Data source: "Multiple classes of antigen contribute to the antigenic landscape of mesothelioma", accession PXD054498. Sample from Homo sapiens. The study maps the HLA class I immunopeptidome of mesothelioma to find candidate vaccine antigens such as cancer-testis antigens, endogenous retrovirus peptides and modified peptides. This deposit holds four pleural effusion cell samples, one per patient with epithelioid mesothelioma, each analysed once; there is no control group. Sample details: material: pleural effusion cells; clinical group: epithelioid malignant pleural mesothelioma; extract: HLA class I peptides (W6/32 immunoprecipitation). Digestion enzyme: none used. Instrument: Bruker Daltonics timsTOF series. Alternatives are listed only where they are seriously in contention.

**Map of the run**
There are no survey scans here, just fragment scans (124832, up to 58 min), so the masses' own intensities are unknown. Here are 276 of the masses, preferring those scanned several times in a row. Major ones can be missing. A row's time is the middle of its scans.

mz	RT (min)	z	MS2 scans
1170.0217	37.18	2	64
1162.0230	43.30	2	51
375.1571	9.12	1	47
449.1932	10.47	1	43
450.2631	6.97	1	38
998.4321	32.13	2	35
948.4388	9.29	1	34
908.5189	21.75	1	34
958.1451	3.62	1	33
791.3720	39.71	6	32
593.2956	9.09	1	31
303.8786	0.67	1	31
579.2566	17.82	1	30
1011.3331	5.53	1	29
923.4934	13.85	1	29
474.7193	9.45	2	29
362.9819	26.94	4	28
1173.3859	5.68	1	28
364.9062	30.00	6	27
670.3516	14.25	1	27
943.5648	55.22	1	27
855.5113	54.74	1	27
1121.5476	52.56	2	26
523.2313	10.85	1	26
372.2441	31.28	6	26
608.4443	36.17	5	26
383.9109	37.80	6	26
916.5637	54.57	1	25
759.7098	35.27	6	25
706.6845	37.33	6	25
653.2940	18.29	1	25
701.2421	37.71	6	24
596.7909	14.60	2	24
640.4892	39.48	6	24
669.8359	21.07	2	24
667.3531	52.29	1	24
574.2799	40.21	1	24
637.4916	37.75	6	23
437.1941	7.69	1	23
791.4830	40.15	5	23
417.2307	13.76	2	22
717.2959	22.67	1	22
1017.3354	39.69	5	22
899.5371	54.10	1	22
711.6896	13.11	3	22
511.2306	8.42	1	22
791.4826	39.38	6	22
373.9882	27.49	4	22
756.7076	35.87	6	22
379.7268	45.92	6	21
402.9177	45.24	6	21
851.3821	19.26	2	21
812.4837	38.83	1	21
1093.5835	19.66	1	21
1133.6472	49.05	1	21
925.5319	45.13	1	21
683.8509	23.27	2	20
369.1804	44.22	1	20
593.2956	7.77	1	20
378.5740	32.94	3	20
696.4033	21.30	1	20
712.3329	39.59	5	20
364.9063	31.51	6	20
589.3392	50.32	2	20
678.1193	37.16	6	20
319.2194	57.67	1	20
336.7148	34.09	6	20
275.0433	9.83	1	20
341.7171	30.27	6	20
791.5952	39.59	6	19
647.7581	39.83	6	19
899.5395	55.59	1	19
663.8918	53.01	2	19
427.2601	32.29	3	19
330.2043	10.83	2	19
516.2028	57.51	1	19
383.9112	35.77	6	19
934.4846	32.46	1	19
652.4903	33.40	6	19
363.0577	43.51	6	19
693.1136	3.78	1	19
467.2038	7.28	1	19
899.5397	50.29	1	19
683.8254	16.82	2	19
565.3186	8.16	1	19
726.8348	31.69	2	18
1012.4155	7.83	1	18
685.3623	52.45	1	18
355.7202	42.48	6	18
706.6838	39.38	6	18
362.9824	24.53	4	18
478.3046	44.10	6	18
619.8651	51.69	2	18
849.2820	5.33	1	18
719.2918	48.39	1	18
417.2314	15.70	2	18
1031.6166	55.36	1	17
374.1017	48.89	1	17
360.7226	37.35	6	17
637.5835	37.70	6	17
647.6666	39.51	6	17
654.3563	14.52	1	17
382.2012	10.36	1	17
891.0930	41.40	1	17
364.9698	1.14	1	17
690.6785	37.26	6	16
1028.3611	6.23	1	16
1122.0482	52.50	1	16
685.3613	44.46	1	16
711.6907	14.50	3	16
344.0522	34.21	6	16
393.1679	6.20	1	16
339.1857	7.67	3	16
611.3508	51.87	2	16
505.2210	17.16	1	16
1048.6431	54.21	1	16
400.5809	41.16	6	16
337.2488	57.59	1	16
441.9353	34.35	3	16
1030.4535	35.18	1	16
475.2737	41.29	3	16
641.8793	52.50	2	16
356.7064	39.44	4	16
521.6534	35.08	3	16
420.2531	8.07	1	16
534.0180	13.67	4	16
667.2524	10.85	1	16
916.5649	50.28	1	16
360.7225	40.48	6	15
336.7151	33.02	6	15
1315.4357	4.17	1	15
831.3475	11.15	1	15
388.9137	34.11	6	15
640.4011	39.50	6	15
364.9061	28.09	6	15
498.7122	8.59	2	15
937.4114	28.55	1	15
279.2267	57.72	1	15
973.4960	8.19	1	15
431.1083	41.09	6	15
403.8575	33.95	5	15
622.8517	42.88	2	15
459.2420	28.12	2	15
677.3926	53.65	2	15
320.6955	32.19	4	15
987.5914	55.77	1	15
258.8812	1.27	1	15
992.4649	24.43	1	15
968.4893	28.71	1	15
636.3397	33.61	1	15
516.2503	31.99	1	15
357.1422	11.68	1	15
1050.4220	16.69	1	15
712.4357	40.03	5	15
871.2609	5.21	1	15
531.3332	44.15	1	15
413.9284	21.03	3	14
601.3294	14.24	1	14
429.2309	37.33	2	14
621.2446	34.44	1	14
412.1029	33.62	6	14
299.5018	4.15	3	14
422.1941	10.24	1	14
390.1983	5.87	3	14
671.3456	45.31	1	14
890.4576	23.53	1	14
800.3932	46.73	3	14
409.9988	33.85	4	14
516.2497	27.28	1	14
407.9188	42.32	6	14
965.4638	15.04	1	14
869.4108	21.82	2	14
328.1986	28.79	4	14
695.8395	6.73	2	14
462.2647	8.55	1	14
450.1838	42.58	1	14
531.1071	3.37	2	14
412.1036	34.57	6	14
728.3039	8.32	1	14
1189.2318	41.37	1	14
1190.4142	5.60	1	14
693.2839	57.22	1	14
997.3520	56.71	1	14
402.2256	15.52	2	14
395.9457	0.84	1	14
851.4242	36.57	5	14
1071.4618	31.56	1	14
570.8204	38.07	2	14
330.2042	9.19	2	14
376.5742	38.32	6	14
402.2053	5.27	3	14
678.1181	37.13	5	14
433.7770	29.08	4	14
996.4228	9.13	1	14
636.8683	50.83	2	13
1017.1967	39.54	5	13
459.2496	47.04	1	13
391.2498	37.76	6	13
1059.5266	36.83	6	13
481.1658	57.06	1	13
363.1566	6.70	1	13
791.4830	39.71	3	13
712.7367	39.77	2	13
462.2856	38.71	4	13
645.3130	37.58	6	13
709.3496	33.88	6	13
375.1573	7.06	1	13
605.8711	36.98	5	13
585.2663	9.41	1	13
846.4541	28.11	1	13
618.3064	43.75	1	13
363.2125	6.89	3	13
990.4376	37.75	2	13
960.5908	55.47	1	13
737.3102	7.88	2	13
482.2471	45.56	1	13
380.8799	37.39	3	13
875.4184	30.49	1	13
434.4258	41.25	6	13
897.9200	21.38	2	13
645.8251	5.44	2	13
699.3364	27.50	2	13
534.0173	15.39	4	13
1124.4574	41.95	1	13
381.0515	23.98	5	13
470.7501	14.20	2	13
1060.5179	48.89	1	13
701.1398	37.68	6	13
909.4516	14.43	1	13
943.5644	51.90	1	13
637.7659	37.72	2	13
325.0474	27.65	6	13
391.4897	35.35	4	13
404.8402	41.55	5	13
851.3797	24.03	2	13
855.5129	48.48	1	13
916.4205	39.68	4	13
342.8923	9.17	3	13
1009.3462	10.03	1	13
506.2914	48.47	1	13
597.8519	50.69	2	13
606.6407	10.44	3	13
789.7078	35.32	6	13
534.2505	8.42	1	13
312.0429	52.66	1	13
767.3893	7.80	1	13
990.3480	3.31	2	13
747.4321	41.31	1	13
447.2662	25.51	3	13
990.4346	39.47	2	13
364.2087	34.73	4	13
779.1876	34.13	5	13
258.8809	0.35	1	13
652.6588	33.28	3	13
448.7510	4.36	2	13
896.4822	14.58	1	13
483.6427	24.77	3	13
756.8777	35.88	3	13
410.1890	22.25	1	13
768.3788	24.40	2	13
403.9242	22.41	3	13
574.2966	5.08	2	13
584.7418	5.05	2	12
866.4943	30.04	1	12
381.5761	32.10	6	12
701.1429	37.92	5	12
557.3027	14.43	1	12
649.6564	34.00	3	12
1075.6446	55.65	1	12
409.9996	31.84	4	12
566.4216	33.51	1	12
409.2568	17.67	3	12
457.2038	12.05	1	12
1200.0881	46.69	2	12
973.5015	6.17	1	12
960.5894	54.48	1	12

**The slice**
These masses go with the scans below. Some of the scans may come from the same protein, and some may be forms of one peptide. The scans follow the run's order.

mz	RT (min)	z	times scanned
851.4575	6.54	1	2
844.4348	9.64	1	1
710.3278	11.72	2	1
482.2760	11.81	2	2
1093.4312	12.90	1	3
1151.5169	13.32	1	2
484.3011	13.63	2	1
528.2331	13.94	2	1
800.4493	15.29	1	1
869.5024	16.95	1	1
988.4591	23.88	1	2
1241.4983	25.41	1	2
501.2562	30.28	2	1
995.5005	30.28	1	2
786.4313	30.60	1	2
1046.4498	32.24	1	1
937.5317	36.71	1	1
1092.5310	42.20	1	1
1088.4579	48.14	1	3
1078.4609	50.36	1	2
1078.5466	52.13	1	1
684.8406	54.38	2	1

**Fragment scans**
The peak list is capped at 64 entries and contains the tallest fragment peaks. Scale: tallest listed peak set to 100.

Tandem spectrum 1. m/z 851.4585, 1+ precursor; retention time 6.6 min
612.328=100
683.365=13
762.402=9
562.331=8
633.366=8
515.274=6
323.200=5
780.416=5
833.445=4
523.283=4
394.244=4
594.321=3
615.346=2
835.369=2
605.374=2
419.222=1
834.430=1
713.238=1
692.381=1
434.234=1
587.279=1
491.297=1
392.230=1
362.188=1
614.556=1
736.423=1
Peak annotations: 515.274 y5; 612.328 y6 +P; 683.365 y7 +A; 780.416 y8 +P; 434.234 b5; 562.331 b6 +K; 633.366 b7 +A; 762.402 b8 +E; 594.321 y6-H2O; 615.346 b7-H2O; 605.374 a7; 833.445 precursor-H2O; 834.430 precursor-NH3; 323.200 internal PPK; 394.244 internal APPK; 491.297 internal PAPPK; 523.283 internal PPKAE
Proposed sequence: APAPPKAEA 0.99

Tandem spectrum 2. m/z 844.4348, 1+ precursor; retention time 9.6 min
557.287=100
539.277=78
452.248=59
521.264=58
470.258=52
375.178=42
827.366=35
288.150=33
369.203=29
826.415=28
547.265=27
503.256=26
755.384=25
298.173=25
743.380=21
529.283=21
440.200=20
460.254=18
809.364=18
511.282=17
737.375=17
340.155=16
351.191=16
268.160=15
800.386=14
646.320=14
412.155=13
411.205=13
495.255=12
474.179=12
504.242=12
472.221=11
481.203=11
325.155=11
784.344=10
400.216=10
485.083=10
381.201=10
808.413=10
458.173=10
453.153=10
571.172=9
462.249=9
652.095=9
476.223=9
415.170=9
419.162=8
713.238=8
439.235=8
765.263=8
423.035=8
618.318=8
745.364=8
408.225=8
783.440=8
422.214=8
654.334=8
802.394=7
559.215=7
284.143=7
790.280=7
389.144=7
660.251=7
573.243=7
Peak annotations: 288.150 y3 +PTA; 375.178 y4 +S; 476.223 y5 +T; 547.265 y6 +A; 646.320 y7 +V; 743.380 y8 +P; 298.173 b3 +TPV; 369.203 b4 +A; 470.258 b5 +T; 557.287 b6 +S; 654.334 b7 +P; 755.384 b8 +T; 351.191 b4-H2O; 452.248 b5-H2O; 539.277 b6-H2O; 737.375 b8-H2O; 529.283 a6; 826.415 precursor-H2O; 268.160 internal PVA
Proposed sequence: TPVATSPTA 0.99

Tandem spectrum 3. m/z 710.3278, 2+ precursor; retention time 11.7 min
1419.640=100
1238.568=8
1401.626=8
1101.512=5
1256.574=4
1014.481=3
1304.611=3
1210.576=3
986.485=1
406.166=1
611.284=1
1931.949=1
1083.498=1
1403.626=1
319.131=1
Peak annotations: 319.131 y2 +HY; 406.166 y3 +S; 1304.611 y11; 1014.481 b9; 1101.512 b10 +S; 1238.568 b11 +H; 1083.498 b10-H2O; 611.284 b11-NH3^2; 986.485 a9; 1210.576 a11; 1419.640 precursor
Proposed sequence: DSELQREGVSHY 0.90

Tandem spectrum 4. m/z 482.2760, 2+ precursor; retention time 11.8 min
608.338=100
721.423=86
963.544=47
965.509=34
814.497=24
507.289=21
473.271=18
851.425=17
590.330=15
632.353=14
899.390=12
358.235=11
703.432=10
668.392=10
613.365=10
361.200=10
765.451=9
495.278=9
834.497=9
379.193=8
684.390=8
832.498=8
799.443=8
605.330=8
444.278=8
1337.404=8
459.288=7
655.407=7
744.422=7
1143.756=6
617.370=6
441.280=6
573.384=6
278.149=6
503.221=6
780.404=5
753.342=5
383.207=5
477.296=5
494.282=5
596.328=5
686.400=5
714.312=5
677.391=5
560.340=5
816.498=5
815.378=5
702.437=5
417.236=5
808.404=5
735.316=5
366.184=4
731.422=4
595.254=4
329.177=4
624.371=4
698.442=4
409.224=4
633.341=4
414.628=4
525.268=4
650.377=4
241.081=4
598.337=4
Peak annotations: 278.149 y2 +KM; 379.193 y3 +T; 507.289 y4 +K; 608.338 y5 +T; 721.423 y6 +I; 834.497 y7 +L; 686.400 b6; 814.497 b7 +K; 590.330 y5-H2O; 816.498 y7-H2O; 668.392 b6-H2O; 473.271 precursor-H2O^2; 963.544 precursor; 358.235 internal KTK; 444.278 internal ITKT; 459.288 internal TKTK
Proposed sequence: ELITKTKM 0.99

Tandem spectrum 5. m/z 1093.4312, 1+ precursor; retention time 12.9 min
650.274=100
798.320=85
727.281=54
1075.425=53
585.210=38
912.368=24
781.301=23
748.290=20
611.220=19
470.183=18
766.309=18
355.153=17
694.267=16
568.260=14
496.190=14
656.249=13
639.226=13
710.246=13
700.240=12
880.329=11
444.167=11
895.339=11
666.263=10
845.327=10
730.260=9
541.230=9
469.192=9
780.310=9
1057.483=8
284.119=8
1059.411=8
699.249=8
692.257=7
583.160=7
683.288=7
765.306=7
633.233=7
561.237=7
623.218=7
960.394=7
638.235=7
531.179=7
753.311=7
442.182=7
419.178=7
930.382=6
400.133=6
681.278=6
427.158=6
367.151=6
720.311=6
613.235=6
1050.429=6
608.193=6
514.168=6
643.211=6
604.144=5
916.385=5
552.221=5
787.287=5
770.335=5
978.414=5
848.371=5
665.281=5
Peak annotations: 367.151 y3 +ANY; 650.274 y6 +PDA; 765.306 y7 +D; 880.329 y8 +D; 444.167 b4; 541.230 b5 +P; 656.249 b6 +D; 727.281 b7 +A; 798.320 b8 +A; 912.368 b9 +N; 633.233 y6-NH3; 748.290 y7-NH3; 638.235 b6-H2O; 639.226 b6-NH3; 710.246 b7-NH3; 780.310 b8-H2O; 781.301 b8-NH3; 895.339 b9-NH3; 770.335 a8; 1075.425 precursor-H2O; 284.119 internal PDA; 355.153 internal PDAA
Proposed sequence: NVDDPDAANY 0.99

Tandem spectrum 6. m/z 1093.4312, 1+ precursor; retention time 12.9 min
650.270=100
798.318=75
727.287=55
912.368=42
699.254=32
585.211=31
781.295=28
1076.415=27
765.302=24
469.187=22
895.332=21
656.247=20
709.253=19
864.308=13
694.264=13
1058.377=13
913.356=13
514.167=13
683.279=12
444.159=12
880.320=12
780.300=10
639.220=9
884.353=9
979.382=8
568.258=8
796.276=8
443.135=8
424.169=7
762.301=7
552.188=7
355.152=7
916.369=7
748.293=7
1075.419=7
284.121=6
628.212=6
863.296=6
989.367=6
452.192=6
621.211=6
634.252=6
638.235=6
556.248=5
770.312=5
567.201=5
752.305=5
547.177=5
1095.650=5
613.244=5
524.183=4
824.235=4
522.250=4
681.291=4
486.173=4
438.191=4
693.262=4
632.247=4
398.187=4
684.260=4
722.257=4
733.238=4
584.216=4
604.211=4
Same precursor as scan 5 and at about the same time. The peaks in common include scan 5's b4, b6, b7, b8, b9, y6, y7 and y8.
Peak annotations: 438.191 y4; 650.270 y6 +PD; 765.302 y7 +D; 880.320 y8 +D; 979.382 y9 +V; 444.159 b4; 656.247 b6 +PD; 727.287 b7 +A; 798.318 b8 +A; 912.368 b9 +N; 632.247 y6-H2O; 748.293 y7-NH3; 863.296 y8-NH3; 524.183 b5-NH3; 638.235 b6-H2O; 639.220 b6-NH3; 709.253 b7-H2O; 780.300 b8-H2O; 781.295 b8-NH3; 895.332 b9-NH3; 770.312 a8; 884.353 a9; 1075.419 precursor-H2O; 1076.415 precursor-NH3; 284.121 internal PDA; 355.152 internal PDAA; 443.135 internal DDPD; 913.356 b9 M+1
Proposed sequence: NVDDPDAANY 0.99

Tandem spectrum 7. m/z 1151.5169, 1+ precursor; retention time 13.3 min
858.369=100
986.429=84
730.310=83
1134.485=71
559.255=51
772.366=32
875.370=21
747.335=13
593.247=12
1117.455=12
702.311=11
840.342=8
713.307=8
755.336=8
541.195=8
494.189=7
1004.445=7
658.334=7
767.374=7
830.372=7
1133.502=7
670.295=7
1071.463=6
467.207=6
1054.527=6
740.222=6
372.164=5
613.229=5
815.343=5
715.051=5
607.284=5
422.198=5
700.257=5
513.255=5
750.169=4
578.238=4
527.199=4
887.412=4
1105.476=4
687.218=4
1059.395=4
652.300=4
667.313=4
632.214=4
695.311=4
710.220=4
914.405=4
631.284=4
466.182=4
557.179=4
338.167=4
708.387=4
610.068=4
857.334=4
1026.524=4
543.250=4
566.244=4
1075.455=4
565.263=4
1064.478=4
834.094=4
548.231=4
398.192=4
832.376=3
Peak annotations: 422.198 y3 +QQF; 559.255 y4 +H; 658.334 y5 +V; 772.366 y6 +N; 887.412 y7 +D; 494.189 b4; 593.247 b5 +V; 730.310 b6 +H; 858.369 b7 +Q; 986.429 b8 +Q; 755.336 y6-NH3; 713.307 b6-NH3; 840.342 b7-H2O; 565.263 a5; 702.311 a6; 830.372 a7; 1133.502 precursor-H2O; 1134.485 precursor-NH3
Proposed sequence: TYDNVHQQF 0.90

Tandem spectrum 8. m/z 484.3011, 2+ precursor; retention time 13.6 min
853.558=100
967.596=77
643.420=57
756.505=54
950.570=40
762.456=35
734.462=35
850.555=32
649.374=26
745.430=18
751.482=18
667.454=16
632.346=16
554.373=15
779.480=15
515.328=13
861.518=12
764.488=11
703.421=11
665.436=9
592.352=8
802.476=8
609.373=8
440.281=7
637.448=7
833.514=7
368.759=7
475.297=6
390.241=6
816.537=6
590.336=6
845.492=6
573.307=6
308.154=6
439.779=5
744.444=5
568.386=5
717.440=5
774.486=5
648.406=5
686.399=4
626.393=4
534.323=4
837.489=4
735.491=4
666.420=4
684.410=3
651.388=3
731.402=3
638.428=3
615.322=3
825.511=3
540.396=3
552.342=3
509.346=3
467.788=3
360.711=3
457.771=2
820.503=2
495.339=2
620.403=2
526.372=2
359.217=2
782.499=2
Peak annotations: 359.217 y4; 515.328 y5 +R; 643.420 y6 +K; 756.505 y7 +L; 853.558 y8 +P; 609.373 b5; 779.480 b7 +GL; 390.241 b7^2; 439.779 b8^2 +V; 626.393 y6-NH3; 308.154 b3-NH3; 592.352 b5-NH3; 649.374 b6-NH3; 762.456 b7-NH3; 861.518 b8-NH3; 751.482 a7; 475.297 precursor-H2O^2; 967.596 precursor; 495.339 internal PLKR; 665.436 internal PLKRGL
Proposed sequence: NPLKRGLVA 0.99

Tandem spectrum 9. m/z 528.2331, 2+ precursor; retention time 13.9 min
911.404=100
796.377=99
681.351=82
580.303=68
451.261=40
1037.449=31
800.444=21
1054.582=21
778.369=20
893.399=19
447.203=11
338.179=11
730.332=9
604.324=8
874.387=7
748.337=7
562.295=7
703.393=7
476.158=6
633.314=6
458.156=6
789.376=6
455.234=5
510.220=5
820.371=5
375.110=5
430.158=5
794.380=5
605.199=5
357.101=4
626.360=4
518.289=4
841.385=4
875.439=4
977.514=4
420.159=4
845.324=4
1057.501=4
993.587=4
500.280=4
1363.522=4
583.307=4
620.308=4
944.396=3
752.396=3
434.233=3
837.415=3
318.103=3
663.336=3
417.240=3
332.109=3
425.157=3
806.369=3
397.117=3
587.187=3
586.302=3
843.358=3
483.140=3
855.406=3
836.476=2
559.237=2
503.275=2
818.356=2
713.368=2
Peak annotations: 338.179 y2 +RY; 451.261 y3 +L; 580.303 y4 +E; 681.351 y5 +T; 796.377 y6 +D; 911.404 y7 +D; 375.110 b4; 476.158 b5 +T; 605.199 b6 +E; 874.387 b8 +LR; 434.233 y3-NH3; 562.295 y4-H2O; 663.336 y5-H2O; 778.369 y6-H2O; 893.399 y7-H2O; 447.203 y7-H2O^2; 357.101 b4-H2O; 587.187 b6-H2O; 332.109 internal DDT; 500.280 internal TELR
Proposed sequence: GSDDTELRY 0.99

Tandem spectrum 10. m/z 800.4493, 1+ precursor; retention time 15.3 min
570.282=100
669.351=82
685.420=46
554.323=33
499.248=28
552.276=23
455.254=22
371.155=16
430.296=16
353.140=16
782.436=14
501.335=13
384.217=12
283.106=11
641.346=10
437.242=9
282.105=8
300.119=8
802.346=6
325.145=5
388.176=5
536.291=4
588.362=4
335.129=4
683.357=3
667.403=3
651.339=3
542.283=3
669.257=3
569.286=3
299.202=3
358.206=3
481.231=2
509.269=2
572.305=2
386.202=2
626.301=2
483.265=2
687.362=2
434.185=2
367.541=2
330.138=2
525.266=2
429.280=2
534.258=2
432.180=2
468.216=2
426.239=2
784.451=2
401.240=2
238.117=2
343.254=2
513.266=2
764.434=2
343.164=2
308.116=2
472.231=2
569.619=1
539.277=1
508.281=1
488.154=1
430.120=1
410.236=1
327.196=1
Peak annotations: 430.296 y4; 501.335 y5 +A; 588.362 y6 +S; 685.420 y7 +P; 300.119 b3 +DPS; 371.155 b4 +A; 499.248 b5 +K; 570.282 b6 +A; 669.351 b7 +V; 667.403 y7-H2O; 353.140 b4-H2O; 481.231 b5-H2O; 552.276 b6-H2O; 651.339 b7-H2O; 343.164 a4; 542.283 a6; 782.436 precursor-H2O; 299.202 internal KAV; 358.206 internal SAKA; 384.217 internal PSAK; 455.254 internal PSAKA; 554.323 internal PSAKAV
Proposed sequence: DPSAKAVL 0.99

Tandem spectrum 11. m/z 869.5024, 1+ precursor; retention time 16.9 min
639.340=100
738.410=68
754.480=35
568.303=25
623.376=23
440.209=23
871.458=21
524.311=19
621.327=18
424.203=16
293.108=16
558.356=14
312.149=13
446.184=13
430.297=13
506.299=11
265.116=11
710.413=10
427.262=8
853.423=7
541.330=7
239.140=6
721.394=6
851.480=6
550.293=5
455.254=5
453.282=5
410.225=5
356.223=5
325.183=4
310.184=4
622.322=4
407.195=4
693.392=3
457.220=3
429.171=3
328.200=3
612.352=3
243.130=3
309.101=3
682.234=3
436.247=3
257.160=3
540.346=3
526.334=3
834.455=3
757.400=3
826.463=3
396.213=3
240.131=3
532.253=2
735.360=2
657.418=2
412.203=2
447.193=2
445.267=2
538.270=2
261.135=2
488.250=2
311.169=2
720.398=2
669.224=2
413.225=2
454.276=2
Peak annotations: 430.297 y4; 558.356 y5 +Q; 657.418 y6 +V; 754.480 y7 +P; 312.149 b3 +DPV; 440.209 b4 +Q; 568.303 b5 +K; 639.340 b6 +A; 738.410 b7 +V; 541.330 y5-NH3; 550.293 b5-H2O; 621.327 b6-H2O; 622.322 b6-NH3; 720.398 b7-H2O; 710.413 a7; 851.480 precursor-H2O; 257.160 internal QK; 325.183 internal PVQ; 328.200 internal QKA; 356.223 internal VQK; 427.262 internal VQKA; 453.282 internal PVQK; 524.311 internal PVQKA; 623.376 internal PVQKAV
Proposed sequence: DPVQKAVL 0.75; DPVQKAVI 0.20
Mass alone cannot separate the I and L versions.

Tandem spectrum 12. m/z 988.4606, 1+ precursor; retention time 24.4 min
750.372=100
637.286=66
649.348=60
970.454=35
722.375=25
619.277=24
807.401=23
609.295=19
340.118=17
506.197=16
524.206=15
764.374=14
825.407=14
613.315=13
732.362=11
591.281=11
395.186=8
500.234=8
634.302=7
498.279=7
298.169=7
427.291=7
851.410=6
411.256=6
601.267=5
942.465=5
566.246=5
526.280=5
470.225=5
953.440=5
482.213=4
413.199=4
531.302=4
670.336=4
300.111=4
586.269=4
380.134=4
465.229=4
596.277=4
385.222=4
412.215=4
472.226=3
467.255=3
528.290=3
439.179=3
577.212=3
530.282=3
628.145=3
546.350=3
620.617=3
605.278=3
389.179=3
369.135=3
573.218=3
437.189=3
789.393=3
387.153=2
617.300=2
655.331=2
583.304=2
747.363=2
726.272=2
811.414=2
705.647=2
Peak annotations: 649.348 y6; 764.374 y7 +D; 851.410 y8 +S; 340.118 b3 +HSD; 524.206 b5 +PS; 637.286 b6 +I; 750.372 b7 +L; 807.401 b8 +G; 506.197 b5-H2O; 619.277 b6-H2O; 732.362 b7-H2O; 789.393 b8-H2O; 609.295 a6; 722.375 a7; 970.454 precursor-H2O; 298.169 internal PSI; 300.111 internal SDP; 387.153 internal SDPS; 411.256 internal PSIL; 413.199 internal DPSI
Proposed sequence: HSDPSILGY 0.99

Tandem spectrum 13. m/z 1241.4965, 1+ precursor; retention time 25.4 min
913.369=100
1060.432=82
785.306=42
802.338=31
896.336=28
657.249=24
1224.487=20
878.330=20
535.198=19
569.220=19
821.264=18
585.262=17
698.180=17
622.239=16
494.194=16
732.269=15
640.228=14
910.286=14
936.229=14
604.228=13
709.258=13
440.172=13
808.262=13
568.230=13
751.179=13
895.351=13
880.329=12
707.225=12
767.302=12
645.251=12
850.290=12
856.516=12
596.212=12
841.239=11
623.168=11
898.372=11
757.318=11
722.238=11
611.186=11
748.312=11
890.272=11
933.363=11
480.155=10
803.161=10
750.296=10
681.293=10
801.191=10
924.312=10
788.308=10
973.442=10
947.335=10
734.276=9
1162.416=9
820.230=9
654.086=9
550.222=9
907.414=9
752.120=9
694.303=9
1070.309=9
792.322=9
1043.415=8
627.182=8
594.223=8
Peak annotations: 585.262 y4; 748.312 y5 +Y; 494.194 b4; 657.249 b5 +Y; 785.306 b6 +Q; 913.369 b7 +Q; 1060.432 b8 +F; 568.230 y4-NH3; 640.228 b5-NH3; 767.302 b6-H2O; 895.351 b7-H2O; 896.336 b7-NH3; 1043.415 b8-NH3; 757.318 a6; 1224.487 precursor-NH3
Proposed sequence: YSQDYQQFY 0.99

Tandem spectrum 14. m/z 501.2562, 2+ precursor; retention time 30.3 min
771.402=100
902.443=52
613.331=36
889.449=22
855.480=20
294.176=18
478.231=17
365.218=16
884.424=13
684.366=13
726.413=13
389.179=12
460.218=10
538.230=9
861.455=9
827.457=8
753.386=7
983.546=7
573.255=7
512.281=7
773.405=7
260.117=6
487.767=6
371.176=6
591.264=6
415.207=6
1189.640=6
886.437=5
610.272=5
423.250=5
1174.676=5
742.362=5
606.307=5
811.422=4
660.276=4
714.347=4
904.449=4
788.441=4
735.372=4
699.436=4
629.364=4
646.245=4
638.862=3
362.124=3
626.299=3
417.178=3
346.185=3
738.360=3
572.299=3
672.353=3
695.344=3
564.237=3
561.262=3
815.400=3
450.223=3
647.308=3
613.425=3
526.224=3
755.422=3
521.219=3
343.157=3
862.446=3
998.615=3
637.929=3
Peak annotations: 294.176 y2 +KF; 365.218 y3 +A; 512.281 y4 +F; 613.331 y5 +T; 684.366 y6 +A; 771.402 y7 +S; 902.443 y8 +M; 389.179 b4; 753.386 y7-H2O; 884.424 y8-H2O; 371.176 b4-H2O
Proposed sequence: VMSATFAKF 0.99

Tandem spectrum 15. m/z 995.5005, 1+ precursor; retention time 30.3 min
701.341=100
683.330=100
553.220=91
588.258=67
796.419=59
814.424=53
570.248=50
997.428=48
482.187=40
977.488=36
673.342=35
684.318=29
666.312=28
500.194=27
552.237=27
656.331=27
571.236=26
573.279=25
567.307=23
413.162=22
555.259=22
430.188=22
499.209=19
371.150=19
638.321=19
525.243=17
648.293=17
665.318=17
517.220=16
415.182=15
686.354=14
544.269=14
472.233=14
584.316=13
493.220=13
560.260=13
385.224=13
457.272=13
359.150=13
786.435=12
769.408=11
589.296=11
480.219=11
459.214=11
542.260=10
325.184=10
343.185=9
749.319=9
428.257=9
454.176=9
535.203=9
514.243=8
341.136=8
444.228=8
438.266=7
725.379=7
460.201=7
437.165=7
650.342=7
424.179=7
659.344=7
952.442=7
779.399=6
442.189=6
Peak annotations: 359.150 b3 +QTE; 430.188 b4 +A; 517.220 b5 +S; 588.258 b6 +A; 701.341 b7 +L; 814.424 b8 +L; 413.162 b4-NH3; 499.209 b5-H2O; 500.194 b5-NH3; 570.248 b6-H2O; 571.236 b6-NH3; 683.330 b7-H2O; 684.318 b7-NH3; 796.419 b8-H2O; 560.260 a6; 673.342 a7; 786.435 a8; 977.488 precursor-H2O
Proposed sequence: QTEASALLY 0.99

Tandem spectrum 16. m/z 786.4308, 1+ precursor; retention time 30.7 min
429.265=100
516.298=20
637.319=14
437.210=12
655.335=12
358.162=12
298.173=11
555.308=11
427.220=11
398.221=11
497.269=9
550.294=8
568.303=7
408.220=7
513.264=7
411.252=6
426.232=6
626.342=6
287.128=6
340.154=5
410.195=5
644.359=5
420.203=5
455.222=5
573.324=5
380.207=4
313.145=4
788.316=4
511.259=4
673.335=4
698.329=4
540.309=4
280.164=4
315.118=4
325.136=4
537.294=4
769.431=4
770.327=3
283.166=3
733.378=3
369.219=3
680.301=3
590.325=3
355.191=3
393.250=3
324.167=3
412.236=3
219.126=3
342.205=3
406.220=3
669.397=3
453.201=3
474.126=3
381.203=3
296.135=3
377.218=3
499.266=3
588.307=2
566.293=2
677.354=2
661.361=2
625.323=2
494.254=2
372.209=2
Peak annotations: 219.126 y2 +SL; 429.265 y4 +PL; 516.298 y5 +S; 573.324 y6 +G; 644.359 y7 +A; 358.162 b5; 455.222 b6 +P; 568.303 b7 +L; 655.335 b8 +S; 411.252 y4-H2O; 555.308 y6-H2O; 626.342 y7-H2O; 340.154 b5-H2O; 437.210 b6-H2O; 550.294 b7-H2O; 637.319 b8-H2O; 427.220 a6; 540.309 a7; 280.164 internal SPL-H2O; 287.128 internal AAGS; 298.173 internal SPL; 313.145 internal AGSP; 355.191 internal GSPL
Proposed sequence: AAAGSPLSL 0.99

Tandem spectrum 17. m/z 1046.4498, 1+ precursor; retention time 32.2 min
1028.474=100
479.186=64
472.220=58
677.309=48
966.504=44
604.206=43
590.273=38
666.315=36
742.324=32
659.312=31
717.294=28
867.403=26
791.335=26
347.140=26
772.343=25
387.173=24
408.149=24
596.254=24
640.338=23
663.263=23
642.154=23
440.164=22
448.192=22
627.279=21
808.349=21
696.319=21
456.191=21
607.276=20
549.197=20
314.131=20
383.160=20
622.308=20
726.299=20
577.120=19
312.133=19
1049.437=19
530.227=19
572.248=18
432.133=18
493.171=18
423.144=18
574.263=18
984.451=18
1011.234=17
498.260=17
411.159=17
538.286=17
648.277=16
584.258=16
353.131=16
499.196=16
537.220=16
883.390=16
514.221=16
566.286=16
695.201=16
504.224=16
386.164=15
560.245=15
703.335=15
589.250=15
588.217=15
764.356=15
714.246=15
Peak annotations: 604.206 y5; 717.294 y6 +I; 590.273 b5; 677.309 b6 +S; 808.349 b7 +M; 659.312 b6-H2O
Proposed sequence: VTEIM[+15.9949]SMGY 0.99

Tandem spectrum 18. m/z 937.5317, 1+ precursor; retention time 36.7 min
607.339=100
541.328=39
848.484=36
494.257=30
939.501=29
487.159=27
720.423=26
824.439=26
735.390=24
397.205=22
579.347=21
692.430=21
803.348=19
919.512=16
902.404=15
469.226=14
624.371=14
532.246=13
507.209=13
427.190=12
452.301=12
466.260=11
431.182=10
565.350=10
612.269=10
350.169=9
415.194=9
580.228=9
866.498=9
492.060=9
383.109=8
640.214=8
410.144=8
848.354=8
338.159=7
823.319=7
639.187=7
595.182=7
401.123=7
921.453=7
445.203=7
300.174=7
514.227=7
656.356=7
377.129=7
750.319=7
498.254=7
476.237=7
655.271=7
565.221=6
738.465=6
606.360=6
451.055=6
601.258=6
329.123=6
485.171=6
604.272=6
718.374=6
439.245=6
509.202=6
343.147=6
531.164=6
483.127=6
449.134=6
Peak annotations: 541.328 y5; 656.356 y6 +D; 824.439 y8 +PA; 397.205 b4; 494.257 b5 +P; 607.339 b6 +I; 720.423 b7 +L; 848.484 b8 +Q; 466.260 a5; 579.347 a6; 692.430 a7; 919.512 precursor-H2O; 439.245 internal DPIL
Proposed sequence: LPADPILQA 0.95

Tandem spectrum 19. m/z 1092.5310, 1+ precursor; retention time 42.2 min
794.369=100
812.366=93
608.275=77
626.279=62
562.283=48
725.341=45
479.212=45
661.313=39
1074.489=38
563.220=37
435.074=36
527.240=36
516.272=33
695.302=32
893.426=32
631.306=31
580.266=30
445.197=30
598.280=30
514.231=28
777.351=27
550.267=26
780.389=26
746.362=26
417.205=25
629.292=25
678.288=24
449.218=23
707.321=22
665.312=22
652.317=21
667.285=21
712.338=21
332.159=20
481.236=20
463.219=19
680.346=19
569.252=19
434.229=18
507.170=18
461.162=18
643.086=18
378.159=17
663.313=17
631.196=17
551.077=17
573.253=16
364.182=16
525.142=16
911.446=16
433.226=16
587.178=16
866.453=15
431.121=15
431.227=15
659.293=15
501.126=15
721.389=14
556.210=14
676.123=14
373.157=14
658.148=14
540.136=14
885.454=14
Peak annotations: 378.159 b3 +YVD; 479.212 b4 +T; 626.279 b5 +F; 725.341 b6 +V; 812.366 b7 +S; 911.446 b8 +V; 608.275 b5-H2O; 707.321 b6-H2O; 794.369 b7-H2O; 893.426 b8-H2O; 598.280 a5; 1074.489 precursor-H2O; 463.219 internal VDTF
Proposed sequence: YVDTFVSVY 0.90

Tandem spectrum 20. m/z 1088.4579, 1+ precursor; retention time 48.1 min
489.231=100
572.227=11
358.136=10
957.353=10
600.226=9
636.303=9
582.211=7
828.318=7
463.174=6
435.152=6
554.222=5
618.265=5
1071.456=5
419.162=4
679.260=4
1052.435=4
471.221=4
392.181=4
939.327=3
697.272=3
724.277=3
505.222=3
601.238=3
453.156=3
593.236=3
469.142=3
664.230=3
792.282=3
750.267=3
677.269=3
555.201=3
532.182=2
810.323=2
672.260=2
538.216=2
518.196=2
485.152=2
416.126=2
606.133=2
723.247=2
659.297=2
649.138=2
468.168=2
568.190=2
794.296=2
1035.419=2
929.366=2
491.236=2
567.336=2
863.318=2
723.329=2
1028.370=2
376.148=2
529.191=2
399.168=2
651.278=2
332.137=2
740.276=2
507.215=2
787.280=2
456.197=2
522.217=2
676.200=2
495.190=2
Peak annotations: 392.181 y3 +MEL; 489.231 y4 +P; 636.303 y5 +F; 723.329 y6 +S; 453.156 b4; 600.226 b5 +F; 697.272 b6 +P; 828.318 b7 +M; 957.353 b8 +E; 471.221 y4-H2O; 435.152 b4-H2O; 582.211 b5-H2O; 679.260 b6-H2O; 572.227 a5; 929.366 a8; 358.136 internal PME; 601.238 b5 M+1
Proposed sequence: YSDSFPMEL 0.99

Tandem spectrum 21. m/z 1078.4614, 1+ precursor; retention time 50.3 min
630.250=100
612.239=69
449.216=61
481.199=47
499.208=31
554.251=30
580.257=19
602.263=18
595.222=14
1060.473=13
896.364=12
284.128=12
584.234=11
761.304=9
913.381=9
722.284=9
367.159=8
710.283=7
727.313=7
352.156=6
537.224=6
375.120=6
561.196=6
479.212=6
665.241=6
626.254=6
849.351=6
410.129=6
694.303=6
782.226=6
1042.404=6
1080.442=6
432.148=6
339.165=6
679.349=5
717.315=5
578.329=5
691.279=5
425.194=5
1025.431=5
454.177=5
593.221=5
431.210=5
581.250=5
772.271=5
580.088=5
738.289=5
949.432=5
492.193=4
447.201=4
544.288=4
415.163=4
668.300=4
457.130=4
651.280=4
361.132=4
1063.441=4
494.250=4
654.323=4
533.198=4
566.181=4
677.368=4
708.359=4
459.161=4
Peak annotations: 352.156 y2 +WF; 449.216 y3 +P; 580.257 y4 +M; 694.303 y5 +N; 949.432 y8 +PSA; 499.208 b5; 630.250 b6 +M; 727.313 b7 +P; 913.381 b8 +W; 431.210 y3-H2O; 367.159 b4-H2O; 481.199 b5-H2O; 612.239 b6-H2O; 710.283 b7-NH3; 896.364 b8-NH3; 602.263 a6; 1060.473 precursor-H2O
Proposed sequence: EPSANMPWF 0.99

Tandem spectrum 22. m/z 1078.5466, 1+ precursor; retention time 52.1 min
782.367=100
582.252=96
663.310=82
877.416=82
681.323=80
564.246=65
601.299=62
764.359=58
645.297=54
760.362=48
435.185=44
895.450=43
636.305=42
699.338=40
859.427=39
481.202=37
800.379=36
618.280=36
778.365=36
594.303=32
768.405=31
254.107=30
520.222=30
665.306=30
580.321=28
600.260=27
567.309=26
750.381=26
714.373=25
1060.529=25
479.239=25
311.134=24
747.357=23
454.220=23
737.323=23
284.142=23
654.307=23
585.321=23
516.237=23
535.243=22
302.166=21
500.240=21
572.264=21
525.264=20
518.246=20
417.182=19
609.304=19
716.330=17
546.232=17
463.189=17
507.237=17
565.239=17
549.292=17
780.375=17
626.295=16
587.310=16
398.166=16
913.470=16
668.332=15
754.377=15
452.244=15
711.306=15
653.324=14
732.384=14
Peak annotations: 580.321 y5; 768.405 y7 +ST; 311.134 b2 +FY; 398.166 b3 +S; 600.260 b5 +TT; 699.338 b6 +V; 800.379 b7 +T; 913.470 b8 +L; 750.381 y7-H2O; 481.202 b4-H2O; 582.252 b5-H2O; 681.323 b6-H2O; 782.367 b7-H2O; 895.450 b8-H2O; 572.264 a5; 1060.529 precursor-H2O; 302.166 internal TTV
Proposed sequence: FYSTTVTLF 0.99

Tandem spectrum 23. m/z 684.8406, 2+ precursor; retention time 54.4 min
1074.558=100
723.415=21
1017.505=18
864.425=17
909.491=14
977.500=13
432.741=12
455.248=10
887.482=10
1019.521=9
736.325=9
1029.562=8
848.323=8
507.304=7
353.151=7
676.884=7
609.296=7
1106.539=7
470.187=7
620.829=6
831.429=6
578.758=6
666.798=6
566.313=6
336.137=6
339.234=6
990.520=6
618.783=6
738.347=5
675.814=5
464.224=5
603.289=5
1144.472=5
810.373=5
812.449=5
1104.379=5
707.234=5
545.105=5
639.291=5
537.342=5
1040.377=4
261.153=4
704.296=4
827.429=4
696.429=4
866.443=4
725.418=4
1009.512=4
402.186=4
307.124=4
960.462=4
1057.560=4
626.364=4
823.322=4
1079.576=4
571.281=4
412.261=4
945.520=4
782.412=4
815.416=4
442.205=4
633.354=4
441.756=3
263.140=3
Peak annotations: 639.291 y4; 736.325 y5 +P; 864.425 y6 +K; 977.500 y7 +L; 1074.558 y8 +P; 633.354 b5; 831.429 b7 +PT; 1017.505 b8 +W; 960.462 y7-NH3; 1057.560 y8-NH3; 675.814 precursor-H2O^2; 339.234 internal PLK; 723.415 internal PLKPTW
Proposed sequence: MYPLKPTWWF 0.99

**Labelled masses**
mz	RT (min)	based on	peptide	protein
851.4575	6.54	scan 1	APAPPKAEA	RPL23A
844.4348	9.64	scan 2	TPVATSPTA	RAD23B
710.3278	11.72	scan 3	DSELQREGVSHY	PIGT
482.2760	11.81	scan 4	ELITKTKM	DENND4C
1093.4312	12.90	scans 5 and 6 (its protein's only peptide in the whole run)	NVDDPDAANY	PPA1 (rests on one peptide)
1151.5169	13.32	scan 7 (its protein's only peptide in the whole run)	TYDNVHQQF	ARHGAP24 (rests on one peptide)
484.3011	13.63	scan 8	NPLKRGLVA	RBM5
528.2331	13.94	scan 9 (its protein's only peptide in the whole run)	GSDDTELRY	CUX1 (rests on one peptide)
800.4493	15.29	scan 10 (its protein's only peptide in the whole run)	DPSAKAVL	TNKS (or a close relative) (rests on one peptide)
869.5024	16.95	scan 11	DPVQKAVL (I or L uncertain)	ZNF385A (or a close relative)
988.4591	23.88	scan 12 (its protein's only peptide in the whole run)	HSDPSILGY	GIGYF1 (rests on one peptide)
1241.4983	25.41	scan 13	YSQDYQQFY	RBM5
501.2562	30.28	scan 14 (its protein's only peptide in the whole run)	VMSATFAKF	DYNC1I2 (rests on one peptide)
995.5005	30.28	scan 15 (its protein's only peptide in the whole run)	QTEASALLY	DOCK10 (rests on one peptide)
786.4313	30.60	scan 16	AAAGSPLSL	ZNF385A
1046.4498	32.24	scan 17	VTEIM[+15.9949]SMGY	RAD23B
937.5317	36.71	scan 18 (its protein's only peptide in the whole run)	LPADPILQA	PPP1R3G (rests on one peptide)
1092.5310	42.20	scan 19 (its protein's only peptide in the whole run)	YVDTFVSVY	MFSD13A (rests on one peptide)
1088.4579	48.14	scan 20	YSDSFPMEL	STAT3
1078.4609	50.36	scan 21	EPSANMPWF	EEF1A1 (or a close relative)
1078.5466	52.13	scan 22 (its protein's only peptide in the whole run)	FYSTTVTLF	IGHM (rests on one peptide)
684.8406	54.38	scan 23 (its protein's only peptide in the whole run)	MYPLKPTWWF	ATP1A1 (rests on one peptide)

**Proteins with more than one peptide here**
- Scans 2 and 17: 2 peptides of UV excision repair protein RAD23 homolog B (RAD23B, P54727). These scans cover residues 155-163 and 194-202 of its 409 residues.
- Scans 8 and 13: 2 peptides of RNA-binding protein 5 (RBM5, P52756). These scans cover residues 374-382 and 610-618 of its 815 residues.
- Scans 11 and 16: 2 peptides of Zinc finger protein 385A (ZNF385A, Q96PM9). These scans cover residues 51-58 and 340-348 of its 386 residues. 1 of the peptides could also come from a close relative.